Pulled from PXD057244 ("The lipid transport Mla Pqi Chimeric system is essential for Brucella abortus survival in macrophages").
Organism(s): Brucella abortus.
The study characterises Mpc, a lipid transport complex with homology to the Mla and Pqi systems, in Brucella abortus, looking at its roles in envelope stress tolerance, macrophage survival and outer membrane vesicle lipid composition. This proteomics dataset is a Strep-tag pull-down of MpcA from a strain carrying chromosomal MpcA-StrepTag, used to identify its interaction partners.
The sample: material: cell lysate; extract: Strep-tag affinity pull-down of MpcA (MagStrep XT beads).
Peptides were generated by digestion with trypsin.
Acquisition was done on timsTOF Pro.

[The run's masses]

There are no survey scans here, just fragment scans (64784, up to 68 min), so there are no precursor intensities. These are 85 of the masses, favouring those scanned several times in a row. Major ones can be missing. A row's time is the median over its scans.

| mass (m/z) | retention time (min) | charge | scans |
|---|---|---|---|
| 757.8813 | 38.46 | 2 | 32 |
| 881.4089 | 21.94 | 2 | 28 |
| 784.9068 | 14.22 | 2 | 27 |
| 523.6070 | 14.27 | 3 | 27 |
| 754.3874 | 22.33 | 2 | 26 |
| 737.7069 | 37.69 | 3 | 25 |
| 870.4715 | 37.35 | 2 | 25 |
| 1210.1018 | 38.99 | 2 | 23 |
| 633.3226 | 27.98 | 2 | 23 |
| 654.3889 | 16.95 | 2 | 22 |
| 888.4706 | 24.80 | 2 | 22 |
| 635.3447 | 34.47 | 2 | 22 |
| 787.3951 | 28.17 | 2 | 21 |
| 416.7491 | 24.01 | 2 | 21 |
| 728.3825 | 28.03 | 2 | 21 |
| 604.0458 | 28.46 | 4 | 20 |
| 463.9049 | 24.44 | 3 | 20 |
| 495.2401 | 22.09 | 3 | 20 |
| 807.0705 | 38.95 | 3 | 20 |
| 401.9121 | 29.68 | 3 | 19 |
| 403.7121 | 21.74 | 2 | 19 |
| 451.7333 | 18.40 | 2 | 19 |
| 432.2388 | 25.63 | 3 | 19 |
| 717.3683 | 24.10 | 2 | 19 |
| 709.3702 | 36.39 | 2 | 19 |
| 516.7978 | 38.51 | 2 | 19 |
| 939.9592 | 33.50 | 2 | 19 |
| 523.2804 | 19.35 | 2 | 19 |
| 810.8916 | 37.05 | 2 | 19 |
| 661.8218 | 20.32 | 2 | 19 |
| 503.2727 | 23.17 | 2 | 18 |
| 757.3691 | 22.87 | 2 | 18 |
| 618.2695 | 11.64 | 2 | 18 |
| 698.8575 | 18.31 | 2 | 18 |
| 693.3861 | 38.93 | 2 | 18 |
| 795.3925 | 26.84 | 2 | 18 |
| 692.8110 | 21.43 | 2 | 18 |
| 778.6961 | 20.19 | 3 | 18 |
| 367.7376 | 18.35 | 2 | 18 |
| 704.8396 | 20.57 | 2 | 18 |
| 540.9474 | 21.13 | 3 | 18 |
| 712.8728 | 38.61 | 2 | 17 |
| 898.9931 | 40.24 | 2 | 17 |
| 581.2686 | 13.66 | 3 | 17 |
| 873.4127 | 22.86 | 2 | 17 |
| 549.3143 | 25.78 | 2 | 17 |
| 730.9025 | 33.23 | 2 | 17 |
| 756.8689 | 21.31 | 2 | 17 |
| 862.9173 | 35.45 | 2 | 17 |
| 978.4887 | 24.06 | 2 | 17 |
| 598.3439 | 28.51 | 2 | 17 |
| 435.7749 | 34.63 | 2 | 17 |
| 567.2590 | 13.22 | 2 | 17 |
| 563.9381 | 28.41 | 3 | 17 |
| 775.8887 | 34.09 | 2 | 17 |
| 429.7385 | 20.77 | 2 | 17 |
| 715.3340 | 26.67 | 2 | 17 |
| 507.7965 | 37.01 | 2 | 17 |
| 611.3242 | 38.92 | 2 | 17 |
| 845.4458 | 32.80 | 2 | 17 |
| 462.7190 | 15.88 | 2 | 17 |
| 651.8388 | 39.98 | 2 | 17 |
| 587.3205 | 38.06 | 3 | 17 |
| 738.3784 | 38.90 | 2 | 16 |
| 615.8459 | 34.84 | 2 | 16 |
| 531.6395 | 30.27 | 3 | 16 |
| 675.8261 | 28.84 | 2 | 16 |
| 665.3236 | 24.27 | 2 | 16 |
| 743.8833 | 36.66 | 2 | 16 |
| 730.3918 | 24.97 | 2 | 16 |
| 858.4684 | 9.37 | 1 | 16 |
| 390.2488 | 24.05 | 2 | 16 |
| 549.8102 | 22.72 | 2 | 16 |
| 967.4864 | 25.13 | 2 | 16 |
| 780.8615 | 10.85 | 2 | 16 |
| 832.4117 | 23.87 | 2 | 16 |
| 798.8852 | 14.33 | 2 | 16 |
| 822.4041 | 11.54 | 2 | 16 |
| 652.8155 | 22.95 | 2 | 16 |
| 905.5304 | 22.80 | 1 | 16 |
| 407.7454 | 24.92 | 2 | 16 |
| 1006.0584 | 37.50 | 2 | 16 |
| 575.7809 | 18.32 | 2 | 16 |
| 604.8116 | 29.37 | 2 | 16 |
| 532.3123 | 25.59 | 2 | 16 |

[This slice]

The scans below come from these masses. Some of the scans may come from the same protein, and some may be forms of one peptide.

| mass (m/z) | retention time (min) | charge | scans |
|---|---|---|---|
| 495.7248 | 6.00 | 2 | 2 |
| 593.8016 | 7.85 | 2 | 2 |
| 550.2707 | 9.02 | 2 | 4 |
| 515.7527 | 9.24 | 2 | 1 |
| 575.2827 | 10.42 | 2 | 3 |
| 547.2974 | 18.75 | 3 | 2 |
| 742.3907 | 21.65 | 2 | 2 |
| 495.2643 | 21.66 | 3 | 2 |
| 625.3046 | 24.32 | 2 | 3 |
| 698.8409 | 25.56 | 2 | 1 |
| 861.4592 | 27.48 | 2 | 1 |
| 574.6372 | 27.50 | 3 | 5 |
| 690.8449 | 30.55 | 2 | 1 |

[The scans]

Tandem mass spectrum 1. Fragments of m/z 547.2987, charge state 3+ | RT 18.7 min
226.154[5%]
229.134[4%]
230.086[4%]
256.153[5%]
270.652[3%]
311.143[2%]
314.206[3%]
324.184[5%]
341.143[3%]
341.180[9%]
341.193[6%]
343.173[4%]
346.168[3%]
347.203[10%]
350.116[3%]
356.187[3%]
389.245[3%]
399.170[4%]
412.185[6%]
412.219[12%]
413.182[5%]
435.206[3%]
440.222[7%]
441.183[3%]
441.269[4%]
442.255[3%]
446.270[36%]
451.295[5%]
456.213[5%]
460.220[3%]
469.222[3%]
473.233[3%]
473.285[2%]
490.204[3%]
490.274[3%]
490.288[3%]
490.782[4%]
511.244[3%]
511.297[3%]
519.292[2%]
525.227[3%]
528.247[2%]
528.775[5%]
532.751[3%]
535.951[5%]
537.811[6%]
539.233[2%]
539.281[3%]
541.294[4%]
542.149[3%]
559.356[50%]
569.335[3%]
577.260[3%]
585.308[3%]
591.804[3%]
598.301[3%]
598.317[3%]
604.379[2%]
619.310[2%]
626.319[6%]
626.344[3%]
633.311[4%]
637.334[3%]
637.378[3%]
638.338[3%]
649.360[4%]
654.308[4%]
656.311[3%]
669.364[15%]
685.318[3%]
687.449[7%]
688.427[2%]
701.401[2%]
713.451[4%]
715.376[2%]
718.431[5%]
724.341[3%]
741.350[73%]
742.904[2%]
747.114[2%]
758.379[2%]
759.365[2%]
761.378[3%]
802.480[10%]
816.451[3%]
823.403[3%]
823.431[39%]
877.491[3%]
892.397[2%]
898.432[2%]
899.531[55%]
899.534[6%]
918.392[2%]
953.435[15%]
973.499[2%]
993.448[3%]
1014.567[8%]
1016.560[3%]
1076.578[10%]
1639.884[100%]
Possible sequences: {"RGEPVSDPDKIVTAR": 0.99}
Protein: Peptidyl-prolyl cis-trans isomerase (BruAb1_1099, Q57D44)
Peak assignments: 1639.884 is parent, 741.350 is b7, 899.531 is y8, 559.356 is y5, 446.270 is y4, 953.435 is b9, 347.203 is y3, 802.480 is y7, 341.180 is internal-PDK, 1014.567 is y9, 440.222 is b4, 687.449 is y6, 626.319 is b6, 343.173 is b3, 441.269 is y8-18^2, 541.294 is parent-18^3, 229.134 is y2-17, 649.360 is y12^2, 638.338 is b12-18^2, 532.751 is b10-17^2, 314.206 is internal-IVT

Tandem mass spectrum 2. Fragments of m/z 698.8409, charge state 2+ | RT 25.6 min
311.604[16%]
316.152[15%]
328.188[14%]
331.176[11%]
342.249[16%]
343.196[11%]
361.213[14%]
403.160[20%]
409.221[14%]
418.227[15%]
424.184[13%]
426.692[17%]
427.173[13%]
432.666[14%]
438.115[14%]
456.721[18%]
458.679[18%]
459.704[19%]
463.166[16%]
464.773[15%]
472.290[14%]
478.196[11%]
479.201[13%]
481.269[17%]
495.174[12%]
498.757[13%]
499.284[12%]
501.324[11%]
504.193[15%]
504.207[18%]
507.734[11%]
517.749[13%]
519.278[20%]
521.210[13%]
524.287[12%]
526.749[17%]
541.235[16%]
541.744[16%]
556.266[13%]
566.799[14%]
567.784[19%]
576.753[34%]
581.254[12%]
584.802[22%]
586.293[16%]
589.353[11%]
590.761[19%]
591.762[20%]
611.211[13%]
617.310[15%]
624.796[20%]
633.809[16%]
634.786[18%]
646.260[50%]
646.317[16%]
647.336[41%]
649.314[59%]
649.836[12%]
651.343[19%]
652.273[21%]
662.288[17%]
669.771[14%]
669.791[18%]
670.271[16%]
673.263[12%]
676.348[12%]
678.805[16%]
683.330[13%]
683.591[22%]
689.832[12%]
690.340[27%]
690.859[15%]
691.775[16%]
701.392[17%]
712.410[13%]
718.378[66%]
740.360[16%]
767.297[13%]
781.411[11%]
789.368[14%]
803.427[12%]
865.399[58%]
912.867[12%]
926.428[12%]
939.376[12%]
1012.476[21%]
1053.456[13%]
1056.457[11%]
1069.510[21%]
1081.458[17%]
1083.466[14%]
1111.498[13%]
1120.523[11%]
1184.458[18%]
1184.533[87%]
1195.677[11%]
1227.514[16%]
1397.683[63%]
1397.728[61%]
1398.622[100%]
Possible sequences: {"VIDGFM[Oxidation]AQTGDVK": 0.99}
Protein: Peptidyl-prolyl cis-trans isomerase (BruAb1_1099, Q57D44)
Peak assignments: 1184.533 is y11, 718.378 is y7, 649.314 is y12^2, 865.399 is y8, 647.336 is y6, 690.340 is parent-17^2, 1012.476 is y9, 1069.510 is y10, 519.278 is y5, 526.749 is y10-17^2, 418.227 is y4, 617.310 is y12-64^2, 361.213 is y3, 328.188 is b3, 689.832 is parent-18^2, 343.196 is y3-18

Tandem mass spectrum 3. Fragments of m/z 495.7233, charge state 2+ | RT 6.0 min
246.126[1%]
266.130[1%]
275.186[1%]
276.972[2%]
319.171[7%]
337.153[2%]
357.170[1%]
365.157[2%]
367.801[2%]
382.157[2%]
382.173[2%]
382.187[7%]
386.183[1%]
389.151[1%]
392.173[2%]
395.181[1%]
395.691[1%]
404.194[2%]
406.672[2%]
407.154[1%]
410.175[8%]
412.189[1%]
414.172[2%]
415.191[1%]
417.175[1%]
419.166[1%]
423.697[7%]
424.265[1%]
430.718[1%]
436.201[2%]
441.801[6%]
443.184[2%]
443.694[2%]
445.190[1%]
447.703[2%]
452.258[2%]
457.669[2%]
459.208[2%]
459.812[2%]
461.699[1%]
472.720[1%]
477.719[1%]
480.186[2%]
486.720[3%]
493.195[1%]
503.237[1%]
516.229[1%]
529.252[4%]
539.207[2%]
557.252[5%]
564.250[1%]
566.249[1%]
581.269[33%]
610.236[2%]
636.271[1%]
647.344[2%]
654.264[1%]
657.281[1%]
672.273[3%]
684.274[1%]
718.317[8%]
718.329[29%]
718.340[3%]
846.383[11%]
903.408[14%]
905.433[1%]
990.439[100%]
Possible sequences: {"SGGAHFDGSR": 0.99}
Protein: Peptidyl-prolyl cis-trans isomerase (BruAb1_1099, Q57D44)
Peak assignments: 990.439 is parent, 581.269 is y5, 718.329 is y6, 903.408 is y9, 846.383 is y8, 410.175 is b5, 319.171 is y3, 382.187 is a5, 423.697 is y8^2, 557.252 is b6, 529.252 is a6, 486.720 is parent-18^2, 672.273 is b7, 392.173 is b5-18, 443.694 is y9-17^2, 365.157 is b8^2, 417.175 is y4-17, 386.183 is y7-18^2, 395.181 is y7^2, 415.191 is y8-17^2, 407.154 is internal-FDGS, 654.264 is b7-18, 564.250 is y5-17

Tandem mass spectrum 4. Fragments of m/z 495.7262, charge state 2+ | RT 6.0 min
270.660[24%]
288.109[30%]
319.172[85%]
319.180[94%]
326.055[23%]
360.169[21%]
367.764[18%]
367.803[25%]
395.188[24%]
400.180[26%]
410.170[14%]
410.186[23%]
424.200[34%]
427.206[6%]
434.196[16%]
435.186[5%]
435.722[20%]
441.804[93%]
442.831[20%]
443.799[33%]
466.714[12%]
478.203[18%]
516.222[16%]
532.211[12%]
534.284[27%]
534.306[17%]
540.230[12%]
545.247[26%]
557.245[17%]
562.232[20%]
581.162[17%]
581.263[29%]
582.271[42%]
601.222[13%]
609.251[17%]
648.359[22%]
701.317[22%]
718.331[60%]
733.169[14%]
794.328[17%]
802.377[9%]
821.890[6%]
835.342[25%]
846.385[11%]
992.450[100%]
The same precursor as scan 3 and at about the same time. Recurring here: that scan's b5, b6, y3, y5, y6, y7^2 and y8.
Possible sequences: {"SGGAHFDGSR": 0.99}
Protein: Peptidyl-prolyl cis-trans isomerase (BruAb1_1099, Q57D44)
Peak assignments: 319.172 is y3, 718.331 is y6, 581.263 is y5, 395.188 is y7^2, 410.186 is b5, 557.245 is b6, 434.196 is y4, 846.385 is y8

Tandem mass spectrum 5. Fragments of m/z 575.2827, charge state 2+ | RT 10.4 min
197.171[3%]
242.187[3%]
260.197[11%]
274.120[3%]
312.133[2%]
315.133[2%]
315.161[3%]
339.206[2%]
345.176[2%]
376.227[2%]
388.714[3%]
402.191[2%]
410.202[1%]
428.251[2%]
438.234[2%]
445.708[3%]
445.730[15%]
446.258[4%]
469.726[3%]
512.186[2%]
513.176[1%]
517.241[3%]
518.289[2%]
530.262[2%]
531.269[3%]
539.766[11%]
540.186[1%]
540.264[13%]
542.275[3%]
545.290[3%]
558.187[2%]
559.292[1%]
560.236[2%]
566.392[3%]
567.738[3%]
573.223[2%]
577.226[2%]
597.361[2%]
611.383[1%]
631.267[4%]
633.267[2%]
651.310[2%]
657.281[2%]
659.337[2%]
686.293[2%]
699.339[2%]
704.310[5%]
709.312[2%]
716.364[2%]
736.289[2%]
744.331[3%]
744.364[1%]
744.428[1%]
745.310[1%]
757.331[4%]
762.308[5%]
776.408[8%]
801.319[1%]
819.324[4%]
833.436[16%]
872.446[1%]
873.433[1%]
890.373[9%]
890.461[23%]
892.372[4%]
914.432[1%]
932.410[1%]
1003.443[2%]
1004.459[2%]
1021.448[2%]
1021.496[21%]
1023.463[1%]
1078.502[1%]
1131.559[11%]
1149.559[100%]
Possible sequences: {"AGMGGSDKADLK": 0.99}
Protein: Peptidyl-prolyl cis-trans isomerase (BruAb1_1099, Q57D44)
Peak assignments: 1149.559 is parent, 890.461 is y9, 1021.496 is y10, 833.436 is y8, 445.730 is y9^2, 540.264 is y11^2 13C, 260.197 is y2, 539.766 is y11^2, 890.373 is b10, 776.408 is y7, 704.310 is b8, 757.331 is b9-18, 446.258 is y4, 388.714 is y7^2, 242.187 is y2-18, 686.293 is b8-18, 428.251 is y4-18, 1004.459 is y10-17, 558.187 is b7-18, 1003.443 is b11, 1078.502 is y11, 873.433 is y9-17, 872.446 is y9-18

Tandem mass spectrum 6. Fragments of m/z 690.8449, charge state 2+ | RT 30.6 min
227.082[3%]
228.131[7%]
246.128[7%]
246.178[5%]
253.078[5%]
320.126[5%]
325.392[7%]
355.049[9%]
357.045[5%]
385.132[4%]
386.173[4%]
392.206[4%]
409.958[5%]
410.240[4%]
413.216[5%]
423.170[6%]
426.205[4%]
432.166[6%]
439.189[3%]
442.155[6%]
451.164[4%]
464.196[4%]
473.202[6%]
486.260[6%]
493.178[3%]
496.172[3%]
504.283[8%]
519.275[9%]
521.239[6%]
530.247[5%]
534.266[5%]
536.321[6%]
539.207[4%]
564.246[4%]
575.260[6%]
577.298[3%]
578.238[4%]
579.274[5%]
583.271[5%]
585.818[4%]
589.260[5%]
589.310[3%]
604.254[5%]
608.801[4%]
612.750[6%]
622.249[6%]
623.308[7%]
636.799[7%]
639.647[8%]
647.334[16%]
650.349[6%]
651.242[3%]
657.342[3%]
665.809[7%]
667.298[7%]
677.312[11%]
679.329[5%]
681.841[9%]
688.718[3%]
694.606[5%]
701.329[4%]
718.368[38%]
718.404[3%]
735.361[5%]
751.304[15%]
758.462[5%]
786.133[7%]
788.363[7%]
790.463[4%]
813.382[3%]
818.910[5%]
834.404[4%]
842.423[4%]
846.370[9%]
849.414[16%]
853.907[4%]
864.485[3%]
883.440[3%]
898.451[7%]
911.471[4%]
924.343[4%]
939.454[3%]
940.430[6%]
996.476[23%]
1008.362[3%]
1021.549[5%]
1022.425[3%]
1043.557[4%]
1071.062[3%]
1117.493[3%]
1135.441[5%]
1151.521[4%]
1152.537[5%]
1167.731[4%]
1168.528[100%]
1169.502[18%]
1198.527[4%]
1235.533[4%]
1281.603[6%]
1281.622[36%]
Against scan 2, this peptide measures about 15.99 Da lighter. The peaks in common include scan 2's y5, y6 and y7. Shifted by that mass: that scan's y8 to 849.414, y9 to 996.476, y11 to 1168.528.
Possible sequences: {"VIDGFMAQTGDVK": 0.99}
Protein: Peptidyl-prolyl cis-trans isomerase (BruAb1_1099, Q57D44)
Peak assignments: 1168.528 is y11, 718.368 is y7, 1281.622 is y12, 996.476 is y9, 647.334 is y6, 849.414 is y8, 519.275 is y5, 681.841 is parent-18^2, 246.178 is y2, 320.126 is internal-DGF, 451.164 is internal-DGFM, 1117.493 is b11-18

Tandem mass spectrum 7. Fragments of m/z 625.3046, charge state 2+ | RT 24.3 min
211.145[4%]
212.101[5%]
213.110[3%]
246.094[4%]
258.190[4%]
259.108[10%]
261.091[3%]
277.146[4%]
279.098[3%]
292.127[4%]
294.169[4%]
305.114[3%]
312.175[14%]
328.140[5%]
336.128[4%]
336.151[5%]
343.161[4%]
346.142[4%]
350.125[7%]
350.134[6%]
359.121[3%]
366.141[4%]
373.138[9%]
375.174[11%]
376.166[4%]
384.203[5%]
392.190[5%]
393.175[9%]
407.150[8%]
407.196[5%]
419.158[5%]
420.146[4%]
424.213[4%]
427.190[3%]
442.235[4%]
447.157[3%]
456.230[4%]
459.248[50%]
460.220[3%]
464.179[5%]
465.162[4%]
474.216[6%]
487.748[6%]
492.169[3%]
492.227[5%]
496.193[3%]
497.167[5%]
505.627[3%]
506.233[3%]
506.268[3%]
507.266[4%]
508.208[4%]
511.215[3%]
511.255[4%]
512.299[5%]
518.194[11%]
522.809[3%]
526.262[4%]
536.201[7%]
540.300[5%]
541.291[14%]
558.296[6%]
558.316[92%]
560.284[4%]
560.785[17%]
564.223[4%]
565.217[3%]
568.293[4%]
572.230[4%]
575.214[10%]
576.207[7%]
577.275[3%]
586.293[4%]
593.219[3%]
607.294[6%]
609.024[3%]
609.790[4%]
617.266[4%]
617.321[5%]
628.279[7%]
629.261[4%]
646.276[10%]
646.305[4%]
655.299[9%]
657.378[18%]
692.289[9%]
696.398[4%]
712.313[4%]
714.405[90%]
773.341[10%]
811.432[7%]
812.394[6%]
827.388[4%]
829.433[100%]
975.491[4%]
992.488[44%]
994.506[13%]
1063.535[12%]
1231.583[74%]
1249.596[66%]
Possible sequences: {"EGAYDGVVFHR": 0.99}
Protein: Peptidyl-prolyl cis-trans isomerase (BruAb1_1099, Q57D44)
Peak assignments: 829.433 is y7, 558.316 is y4, 714.405 is y6, 1249.596 is parent, 459.248 is y3, 992.488 is y8, 657.378 is y5, 560.785 is y10^2, 541.291 is y4-17, 312.175 is y2, 1063.535 is y9, 518.194 is b5-18, 773.341 is b8-18, 575.214 is b6-18, 692.289 is b7, 536.201 is b5, 811.432 is y7-18, 487.748 is y8-18^2, 812.394 is y7-17, 350.134 is internal-AYD, 384.203 is internal-VFH, 292.127 is internal-GAY, 294.169 is y2-18, 508.208 is a5, 279.098 is internal-YD, 593.219 is b6

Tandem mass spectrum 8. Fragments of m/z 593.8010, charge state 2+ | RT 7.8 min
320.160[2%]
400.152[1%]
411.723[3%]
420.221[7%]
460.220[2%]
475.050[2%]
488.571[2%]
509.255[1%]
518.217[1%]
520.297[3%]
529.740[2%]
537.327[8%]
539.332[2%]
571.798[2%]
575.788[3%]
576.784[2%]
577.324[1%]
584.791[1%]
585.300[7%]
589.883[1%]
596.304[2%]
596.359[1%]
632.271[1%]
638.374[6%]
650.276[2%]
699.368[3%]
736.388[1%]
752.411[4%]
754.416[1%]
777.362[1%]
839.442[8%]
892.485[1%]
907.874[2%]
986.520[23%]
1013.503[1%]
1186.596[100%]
Possible sequences: {"AEFSNTPHKR": 0.99}
Protein: Peptidyl-prolyl cis-trans isomerase (BruAb1_1099, Q57D44)
Peak assignments: 1186.596 is parent, 986.520 is y8, 839.442 is y7, 537.327 is y4, 420.221 is y7^2, 585.300 is parent-17^2, 638.374 is y5, 752.411 is y6, 520.297 is y4-17, 320.160 is a3, 650.276 is b6, 584.791 is parent-18^2, 632.271 is b6-18

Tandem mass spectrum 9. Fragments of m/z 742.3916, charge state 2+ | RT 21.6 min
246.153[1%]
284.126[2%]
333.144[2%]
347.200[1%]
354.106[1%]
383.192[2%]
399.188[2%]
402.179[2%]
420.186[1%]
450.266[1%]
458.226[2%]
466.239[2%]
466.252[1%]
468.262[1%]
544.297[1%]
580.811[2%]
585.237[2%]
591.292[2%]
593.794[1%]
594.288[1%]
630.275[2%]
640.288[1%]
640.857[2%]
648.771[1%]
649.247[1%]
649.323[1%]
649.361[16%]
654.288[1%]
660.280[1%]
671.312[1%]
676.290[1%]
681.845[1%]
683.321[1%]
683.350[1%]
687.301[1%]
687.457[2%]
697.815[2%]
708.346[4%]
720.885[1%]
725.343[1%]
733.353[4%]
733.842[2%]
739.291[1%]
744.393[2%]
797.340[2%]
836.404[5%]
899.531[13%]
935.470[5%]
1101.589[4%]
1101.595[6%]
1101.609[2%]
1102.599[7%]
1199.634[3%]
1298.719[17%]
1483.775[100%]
Against scan 1, this peptide measures about 156.11 Da lighter. Shared peaks include that scan's y3, y6, y8 and y12^2. Moved by the same mass: that scan's b9 to 797.340 (b8 here).
Possible sequences: {"GEPVSDPDKIVTAR": 0.99}
Protein: Peptidyl-prolyl cis-trans isomerase (BruAb1_1099, Q57D44)
Peak assignments: 1483.775 is parent, 649.361 is y12^2, 899.531 is y8, 1101.589 is y10, 640.857 is y12-17^2, 687.457 is y6, 383.192 is b4, 284.126 is b3, 797.340 is b8, 450.266 is y8^2, 246.153 is y2, 347.200 is y3

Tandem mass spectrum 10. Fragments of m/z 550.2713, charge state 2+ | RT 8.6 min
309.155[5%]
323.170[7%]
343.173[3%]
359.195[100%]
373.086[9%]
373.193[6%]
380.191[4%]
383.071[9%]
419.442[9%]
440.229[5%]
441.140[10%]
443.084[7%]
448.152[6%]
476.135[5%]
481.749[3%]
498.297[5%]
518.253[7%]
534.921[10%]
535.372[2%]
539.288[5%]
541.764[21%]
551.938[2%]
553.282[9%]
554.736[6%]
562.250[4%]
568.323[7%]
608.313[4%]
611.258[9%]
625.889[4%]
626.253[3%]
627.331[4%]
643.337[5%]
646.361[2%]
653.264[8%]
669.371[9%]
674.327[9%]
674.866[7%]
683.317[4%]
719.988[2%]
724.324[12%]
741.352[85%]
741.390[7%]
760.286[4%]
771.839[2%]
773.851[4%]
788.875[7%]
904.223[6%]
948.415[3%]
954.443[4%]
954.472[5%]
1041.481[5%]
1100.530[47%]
Compared with scan 1, the neutral mass is about 540.35 Da lighter. Recurring here: that scan's b3, b4 and b7. Moved by the same mass: scan 1's y8 to 359.195 (y3 here).
Possible sequences: {"RGEPVSDPDK": 0.90}
Protein: Peptidyl-prolyl cis-trans isomerase (BruAb1_1099, Q57D44)
Peak assignments: 359.195 is y3, 741.352 is b7, 541.764 is parent-17^2, 724.324 is b7-17, 440.229 is b4, 539.288 is b5, 608.313 is b6-18, 343.173 is b3

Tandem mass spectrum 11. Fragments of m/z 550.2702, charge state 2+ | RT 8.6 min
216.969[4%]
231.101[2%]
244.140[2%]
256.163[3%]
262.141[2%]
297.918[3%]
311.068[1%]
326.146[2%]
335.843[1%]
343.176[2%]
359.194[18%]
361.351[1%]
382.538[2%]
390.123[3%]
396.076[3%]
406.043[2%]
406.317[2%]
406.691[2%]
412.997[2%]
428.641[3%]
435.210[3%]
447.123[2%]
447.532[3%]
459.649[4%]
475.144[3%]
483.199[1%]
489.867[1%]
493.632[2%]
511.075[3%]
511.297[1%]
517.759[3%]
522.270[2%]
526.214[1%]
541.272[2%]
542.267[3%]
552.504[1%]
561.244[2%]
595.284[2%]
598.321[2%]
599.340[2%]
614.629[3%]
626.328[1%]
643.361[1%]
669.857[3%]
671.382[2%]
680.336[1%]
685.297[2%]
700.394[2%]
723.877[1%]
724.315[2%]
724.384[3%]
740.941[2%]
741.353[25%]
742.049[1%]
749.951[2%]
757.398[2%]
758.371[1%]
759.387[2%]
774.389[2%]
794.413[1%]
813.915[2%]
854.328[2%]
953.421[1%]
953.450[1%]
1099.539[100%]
Same precursor as scan 10 and at about the same time. Shared peaks include that scan's b3, b7 and y3.
Possible sequences: {"RGEPVSDPDK": 0.99}
Protein: Peptidyl-prolyl cis-trans isomerase (BruAb1_1099, Q57D44)
Peak assignments: 1099.539 is parent, 741.353 is b7, 359.194 is y3, 326.146 is b3-17, 343.176 is b3, 724.315 is b7-17, 541.272 is parent-18^2, 561.244 is y5, 522.270 is b5-17, 262.141 is y2, 626.328 is b6, 953.421 is b9

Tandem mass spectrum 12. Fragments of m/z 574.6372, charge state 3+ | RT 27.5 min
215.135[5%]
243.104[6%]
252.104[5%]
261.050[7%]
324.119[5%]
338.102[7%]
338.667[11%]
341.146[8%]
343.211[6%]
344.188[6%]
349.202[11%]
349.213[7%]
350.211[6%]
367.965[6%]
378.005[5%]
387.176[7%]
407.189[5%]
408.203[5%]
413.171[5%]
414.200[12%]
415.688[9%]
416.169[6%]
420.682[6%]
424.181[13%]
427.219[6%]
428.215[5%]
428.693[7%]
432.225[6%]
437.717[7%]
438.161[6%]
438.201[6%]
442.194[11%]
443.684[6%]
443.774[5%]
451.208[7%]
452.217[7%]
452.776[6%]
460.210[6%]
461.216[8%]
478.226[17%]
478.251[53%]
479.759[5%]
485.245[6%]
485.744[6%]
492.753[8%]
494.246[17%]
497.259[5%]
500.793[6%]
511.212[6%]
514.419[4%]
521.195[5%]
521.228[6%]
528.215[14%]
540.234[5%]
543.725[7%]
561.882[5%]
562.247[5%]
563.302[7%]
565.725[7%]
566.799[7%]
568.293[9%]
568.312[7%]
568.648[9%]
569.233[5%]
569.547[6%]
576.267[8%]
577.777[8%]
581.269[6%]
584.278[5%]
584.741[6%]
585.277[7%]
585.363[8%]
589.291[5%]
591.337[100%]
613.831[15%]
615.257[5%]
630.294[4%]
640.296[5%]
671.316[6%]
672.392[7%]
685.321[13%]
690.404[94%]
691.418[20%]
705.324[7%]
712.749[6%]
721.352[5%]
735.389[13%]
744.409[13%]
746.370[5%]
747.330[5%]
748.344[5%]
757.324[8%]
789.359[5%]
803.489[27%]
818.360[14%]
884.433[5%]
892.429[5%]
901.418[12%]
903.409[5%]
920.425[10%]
Possible sequences: {"AYKDPENTLVLETTK": 0.99}
Protein: Peptidyl-prolyl cis-trans isomerase (BruAb1_1099, Q57D44)
Peak assignments: 591.337 is y5, 690.404 is y6, 478.251 is y4, 803.489 is y7, 478.226 is b4, 613.831 is b11-18^2, 818.360 is b7, 744.409 is y13^2, 735.389 is y13-18^2, 901.418 is b8-18, 442.194 is internal-PENT, 341.146 is internal-PEN, 461.216 is y4-17, 672.392 is y6-18, 349.213 is y3, 451.208 is b8-18^2, 452.776 is y8^2, 500.793 is y9-18^2, 460.210 is b8^2, 443.774 is y8-18^2

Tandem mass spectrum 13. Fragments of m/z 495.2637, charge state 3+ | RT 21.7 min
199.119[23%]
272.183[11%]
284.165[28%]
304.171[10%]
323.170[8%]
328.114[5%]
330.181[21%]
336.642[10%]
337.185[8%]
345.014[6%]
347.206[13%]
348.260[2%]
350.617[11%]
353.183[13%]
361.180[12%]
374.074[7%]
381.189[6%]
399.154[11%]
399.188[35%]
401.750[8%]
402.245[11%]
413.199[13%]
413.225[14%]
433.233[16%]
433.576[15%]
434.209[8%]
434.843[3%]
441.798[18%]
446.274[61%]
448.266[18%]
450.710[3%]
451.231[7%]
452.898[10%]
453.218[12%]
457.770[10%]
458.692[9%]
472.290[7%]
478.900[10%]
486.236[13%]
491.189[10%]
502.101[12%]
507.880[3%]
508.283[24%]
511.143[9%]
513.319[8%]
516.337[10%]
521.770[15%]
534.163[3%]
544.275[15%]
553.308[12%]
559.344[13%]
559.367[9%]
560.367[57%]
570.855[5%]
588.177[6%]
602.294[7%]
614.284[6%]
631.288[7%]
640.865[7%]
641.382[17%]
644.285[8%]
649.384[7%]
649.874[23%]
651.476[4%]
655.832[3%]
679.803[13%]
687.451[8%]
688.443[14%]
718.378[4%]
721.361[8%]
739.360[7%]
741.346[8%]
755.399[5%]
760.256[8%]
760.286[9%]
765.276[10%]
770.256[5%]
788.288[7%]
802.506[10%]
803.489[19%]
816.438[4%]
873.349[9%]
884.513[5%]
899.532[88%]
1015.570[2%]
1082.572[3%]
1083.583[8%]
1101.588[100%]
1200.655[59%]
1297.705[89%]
Same neutral mass as scan 9, at another charge and at about the same time. Shared peaks include scan 9's y3, y6, y8 and y10.
Possible sequences: {"GEPVSDPDKIVTAR": 0.99}
Protein: Peptidyl-prolyl cis-trans isomerase (BruAb1_1099, Q57D44)
Peak assignments: 1101.588 is y10, 1297.705 is y12, 899.532 is y8, 446.274 is y4, 1200.655 is y11, 399.188 is internal-PVSD, 330.181 is y3-17, 347.206 is y3, 559.367 is y5, 401.750 is y7^2, 687.451 is y6, 1083.583 is y10-18, 328.114 is internal-DPD

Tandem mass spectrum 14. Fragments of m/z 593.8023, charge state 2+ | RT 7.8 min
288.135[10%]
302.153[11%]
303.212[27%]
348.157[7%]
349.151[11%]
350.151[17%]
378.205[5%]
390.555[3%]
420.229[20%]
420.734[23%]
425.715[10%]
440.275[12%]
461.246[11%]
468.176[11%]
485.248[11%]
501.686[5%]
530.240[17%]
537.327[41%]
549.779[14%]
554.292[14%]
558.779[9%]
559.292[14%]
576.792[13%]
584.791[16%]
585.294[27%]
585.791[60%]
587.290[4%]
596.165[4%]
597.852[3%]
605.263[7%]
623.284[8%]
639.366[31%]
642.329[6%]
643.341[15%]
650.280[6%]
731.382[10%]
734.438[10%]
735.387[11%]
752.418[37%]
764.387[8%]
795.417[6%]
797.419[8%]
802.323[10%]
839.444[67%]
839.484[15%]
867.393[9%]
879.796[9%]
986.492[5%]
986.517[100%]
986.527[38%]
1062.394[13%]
The same precursor as scan 8 and at about the same time. Shared peaks include that scan's b6, y4, y6, y7, y7^2 and y8.
Possible sequences: {"AEFSNTPHKR": 0.99}
Protein: Peptidyl-prolyl cis-trans isomerase (BruAb1_1099, Q57D44)
Peak assignments: 986.517 is y8, 839.444 is y7, 537.327 is y4, 752.418 is y6, 303.212 is y2, 585.294 is parent-17^2, 420.229 is y7^2, 440.275 is y3, 485.248 is y8-17^2, 349.151 is internal-FSN, 735.387 is y6-17, 348.157 is b3, 650.280 is b6

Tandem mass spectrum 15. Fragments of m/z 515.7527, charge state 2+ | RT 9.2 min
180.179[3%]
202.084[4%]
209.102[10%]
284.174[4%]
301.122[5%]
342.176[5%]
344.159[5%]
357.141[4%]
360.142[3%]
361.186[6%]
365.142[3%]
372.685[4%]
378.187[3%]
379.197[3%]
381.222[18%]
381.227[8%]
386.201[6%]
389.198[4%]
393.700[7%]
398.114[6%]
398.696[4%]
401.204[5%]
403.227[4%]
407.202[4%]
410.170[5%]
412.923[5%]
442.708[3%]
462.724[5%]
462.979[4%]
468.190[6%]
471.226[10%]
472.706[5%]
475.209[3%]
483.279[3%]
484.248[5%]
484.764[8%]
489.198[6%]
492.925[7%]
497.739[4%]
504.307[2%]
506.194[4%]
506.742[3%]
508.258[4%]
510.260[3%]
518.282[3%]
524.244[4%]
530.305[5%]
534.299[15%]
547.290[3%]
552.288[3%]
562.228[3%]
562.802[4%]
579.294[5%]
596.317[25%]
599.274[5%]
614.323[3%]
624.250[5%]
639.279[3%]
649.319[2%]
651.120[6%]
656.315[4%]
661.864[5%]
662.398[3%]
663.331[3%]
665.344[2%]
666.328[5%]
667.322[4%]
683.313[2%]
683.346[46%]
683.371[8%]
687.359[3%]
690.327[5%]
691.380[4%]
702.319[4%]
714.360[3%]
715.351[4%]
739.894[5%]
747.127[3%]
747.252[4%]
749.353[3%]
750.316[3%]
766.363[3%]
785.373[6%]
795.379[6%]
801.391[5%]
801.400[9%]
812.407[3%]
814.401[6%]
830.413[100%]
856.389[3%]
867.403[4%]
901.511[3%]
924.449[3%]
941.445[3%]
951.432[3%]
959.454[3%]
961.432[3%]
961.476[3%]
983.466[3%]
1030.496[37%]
Relative to scan 8, this peptide measures about 156.10 Da lighter. Shifted by that mass, divided by the ion's charge: scan 8's y4 to 381.222 (y3 here), y6 to 596.317 (y5 here), y7 to 683.346 (y6 here), y7^2 to 342.176 (y6^2 here), y8 to 830.413 (y7 here).
Possible sequences: {"AEFSNTPHK": 0.99}
Protein: Peptidyl-prolyl cis-trans isomerase (BruAb1_1099, Q57D44)
Peak assignments: 830.413 is y7, 683.346 is y6, 1030.496 is parent, 596.317 is y5, 381.222 is y3, 471.226 is y8-18^2, 342.176 is y6^2, 284.174 is y2, 941.445 is y8-18, 959.454 is y8, 812.407 is y7-18, 506.742 is parent-18^2

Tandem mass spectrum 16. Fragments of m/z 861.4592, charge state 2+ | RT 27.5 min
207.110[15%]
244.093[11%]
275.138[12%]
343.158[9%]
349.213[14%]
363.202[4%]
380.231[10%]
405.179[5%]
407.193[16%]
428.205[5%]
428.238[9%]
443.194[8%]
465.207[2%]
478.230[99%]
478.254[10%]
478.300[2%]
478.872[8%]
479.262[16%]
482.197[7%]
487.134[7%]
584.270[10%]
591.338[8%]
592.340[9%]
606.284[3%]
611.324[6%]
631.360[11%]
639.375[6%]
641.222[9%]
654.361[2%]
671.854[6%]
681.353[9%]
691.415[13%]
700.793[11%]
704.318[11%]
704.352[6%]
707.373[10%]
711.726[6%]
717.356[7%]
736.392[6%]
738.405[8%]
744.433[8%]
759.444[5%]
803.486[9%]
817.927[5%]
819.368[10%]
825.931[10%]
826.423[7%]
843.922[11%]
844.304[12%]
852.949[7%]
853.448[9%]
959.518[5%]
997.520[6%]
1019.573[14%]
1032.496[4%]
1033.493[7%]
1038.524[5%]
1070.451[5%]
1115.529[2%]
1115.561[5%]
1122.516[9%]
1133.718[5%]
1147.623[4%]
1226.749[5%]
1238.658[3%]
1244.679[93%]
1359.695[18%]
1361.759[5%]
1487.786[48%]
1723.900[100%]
Same neutral mass as scan 12, at another charge and at about the same time. The peaks in common include that scan's b4, y3, y4, y5 and y7.
Possible sequences: {"AYKDPENTLVLETTK": 0.90}
Protein: Peptidyl-prolyl cis-trans isomerase (BruAb1_1099, Q57D44)
Peak assignments: 478.230 is b4, 1244.679 is y11, 1487.786 is y13, 1359.695 is y12, 407.193 is internal-YKD, 207.110 is a2, 349.213 is y3, 704.318 is b6, 244.093 is internal-EN, 825.931 is y14^2, 478.254 is y4, 803.486 is y7, 853.448 is parent-17^2 13C, 591.338 is y5, 852.949 is parent-17^2, 363.202 is b3, 1147.623 is y10, 1032.496 is b9

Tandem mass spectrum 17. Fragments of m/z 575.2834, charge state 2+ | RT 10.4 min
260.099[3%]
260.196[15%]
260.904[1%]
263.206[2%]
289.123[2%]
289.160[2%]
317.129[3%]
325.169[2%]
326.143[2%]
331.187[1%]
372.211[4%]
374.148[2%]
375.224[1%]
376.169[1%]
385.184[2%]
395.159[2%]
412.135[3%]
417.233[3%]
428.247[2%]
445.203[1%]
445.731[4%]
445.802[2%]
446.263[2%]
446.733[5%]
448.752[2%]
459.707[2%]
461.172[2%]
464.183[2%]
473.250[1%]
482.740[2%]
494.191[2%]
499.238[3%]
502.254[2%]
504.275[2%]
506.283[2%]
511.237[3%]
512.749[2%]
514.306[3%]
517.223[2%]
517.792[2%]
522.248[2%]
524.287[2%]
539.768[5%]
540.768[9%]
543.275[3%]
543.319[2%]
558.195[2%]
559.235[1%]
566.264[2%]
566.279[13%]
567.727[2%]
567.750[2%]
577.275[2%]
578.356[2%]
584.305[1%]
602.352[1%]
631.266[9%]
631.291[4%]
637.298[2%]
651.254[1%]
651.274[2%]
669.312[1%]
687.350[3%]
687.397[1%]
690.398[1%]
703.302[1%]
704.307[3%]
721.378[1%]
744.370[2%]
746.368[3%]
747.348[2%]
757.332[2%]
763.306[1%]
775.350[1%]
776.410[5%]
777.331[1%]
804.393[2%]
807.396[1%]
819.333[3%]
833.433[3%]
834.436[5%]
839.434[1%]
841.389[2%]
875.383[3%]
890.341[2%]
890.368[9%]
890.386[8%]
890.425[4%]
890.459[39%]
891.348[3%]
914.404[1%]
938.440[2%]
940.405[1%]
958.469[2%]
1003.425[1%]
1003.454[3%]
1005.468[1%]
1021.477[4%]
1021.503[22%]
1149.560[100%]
The same precursor as scan 5 and at about the same time. The peaks in common include scan 5's y2, y4, y7, y8, y9, y9^2, y10 and y11^2.
Possible sequences: {"AGMGGSDKADLK": 0.99}
Protein: Peptidyl-prolyl cis-trans isomerase (BruAb1_1099, Q57D44)
Peak assignments: 1149.560 is parent, 890.459 is y9, 1021.503 is y10, 260.196 is y2, 566.279 is parent-18^2, 890.368 is b10, 539.768 is y11^2, 776.410 is y7, 445.731 is y9^2, 1003.454 is b11, 317.129 is b4, 704.307 is b8, 833.433 is y8, 502.254 is y10-18^2, 374.148 is b5, 446.263 is y4, 757.332 is b9-18, 558.195 is b7-18, 428.247 is y4-18, 747.348 is a9, 375.224 is y3, 775.350 is b9

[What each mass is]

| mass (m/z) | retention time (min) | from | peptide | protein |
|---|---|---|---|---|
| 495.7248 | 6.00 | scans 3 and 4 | SGGAHFDGSR | Peptidyl-prolyl cis-trans isomerase (Q57D44) |
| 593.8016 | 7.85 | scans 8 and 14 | AEFSNTPHKR | Peptidyl-prolyl cis-trans isomerase (Q57D44) |
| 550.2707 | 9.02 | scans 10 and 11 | RGEPVSDPDK | Peptidyl-prolyl cis-trans isomerase (Q57D44) |
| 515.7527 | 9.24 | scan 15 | AEFSNTPHK | Peptidyl-prolyl cis-trans isomerase (Q57D44) |
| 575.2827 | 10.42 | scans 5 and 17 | AGMGGSDKADLK | Peptidyl-prolyl cis-trans isomerase (Q57D44) |
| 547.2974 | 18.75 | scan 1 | RGEPVSDPDKIVTAR | Peptidyl-prolyl cis-trans isomerase (Q57D44) |
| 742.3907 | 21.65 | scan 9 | GEPVSDPDKIVTAR | Peptidyl-prolyl cis-trans isomerase (Q57D44) |
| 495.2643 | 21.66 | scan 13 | GEPVSDPDKIVTAR | Peptidyl-prolyl cis-trans isomerase (Q57D44) |
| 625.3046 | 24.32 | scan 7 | EGAYDGVVFHR | Peptidyl-prolyl cis-trans isomerase (Q57D44) |
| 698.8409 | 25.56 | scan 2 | VIDGFM[Oxidation]AQTGDVK | Peptidyl-prolyl cis-trans isomerase (Q57D44) |
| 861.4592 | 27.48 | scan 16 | AYKDPENTLVLETTK | Peptidyl-prolyl cis-trans isomerase (Q57D44) |
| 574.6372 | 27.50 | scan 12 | AYKDPENTLVLETTK | Peptidyl-prolyl cis-trans isomerase (Q57D44) |
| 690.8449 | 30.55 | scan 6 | VIDGFMAQTGDVK | Peptidyl-prolyl cis-trans isomerase (Q57D44) |

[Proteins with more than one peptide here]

- Scans 1, 2, 3, 4, 5, 6, 7, 8, 9, 10, 11, 12, 13, 14, 15, 16 and 17: 10 peptides of Peptidyl-prolyl cis-trans isomerase (BruAb1_1099, Q57D44). These scans cover residues 2-16, 41-64, 68-99 and 149-163 of its 168 residues.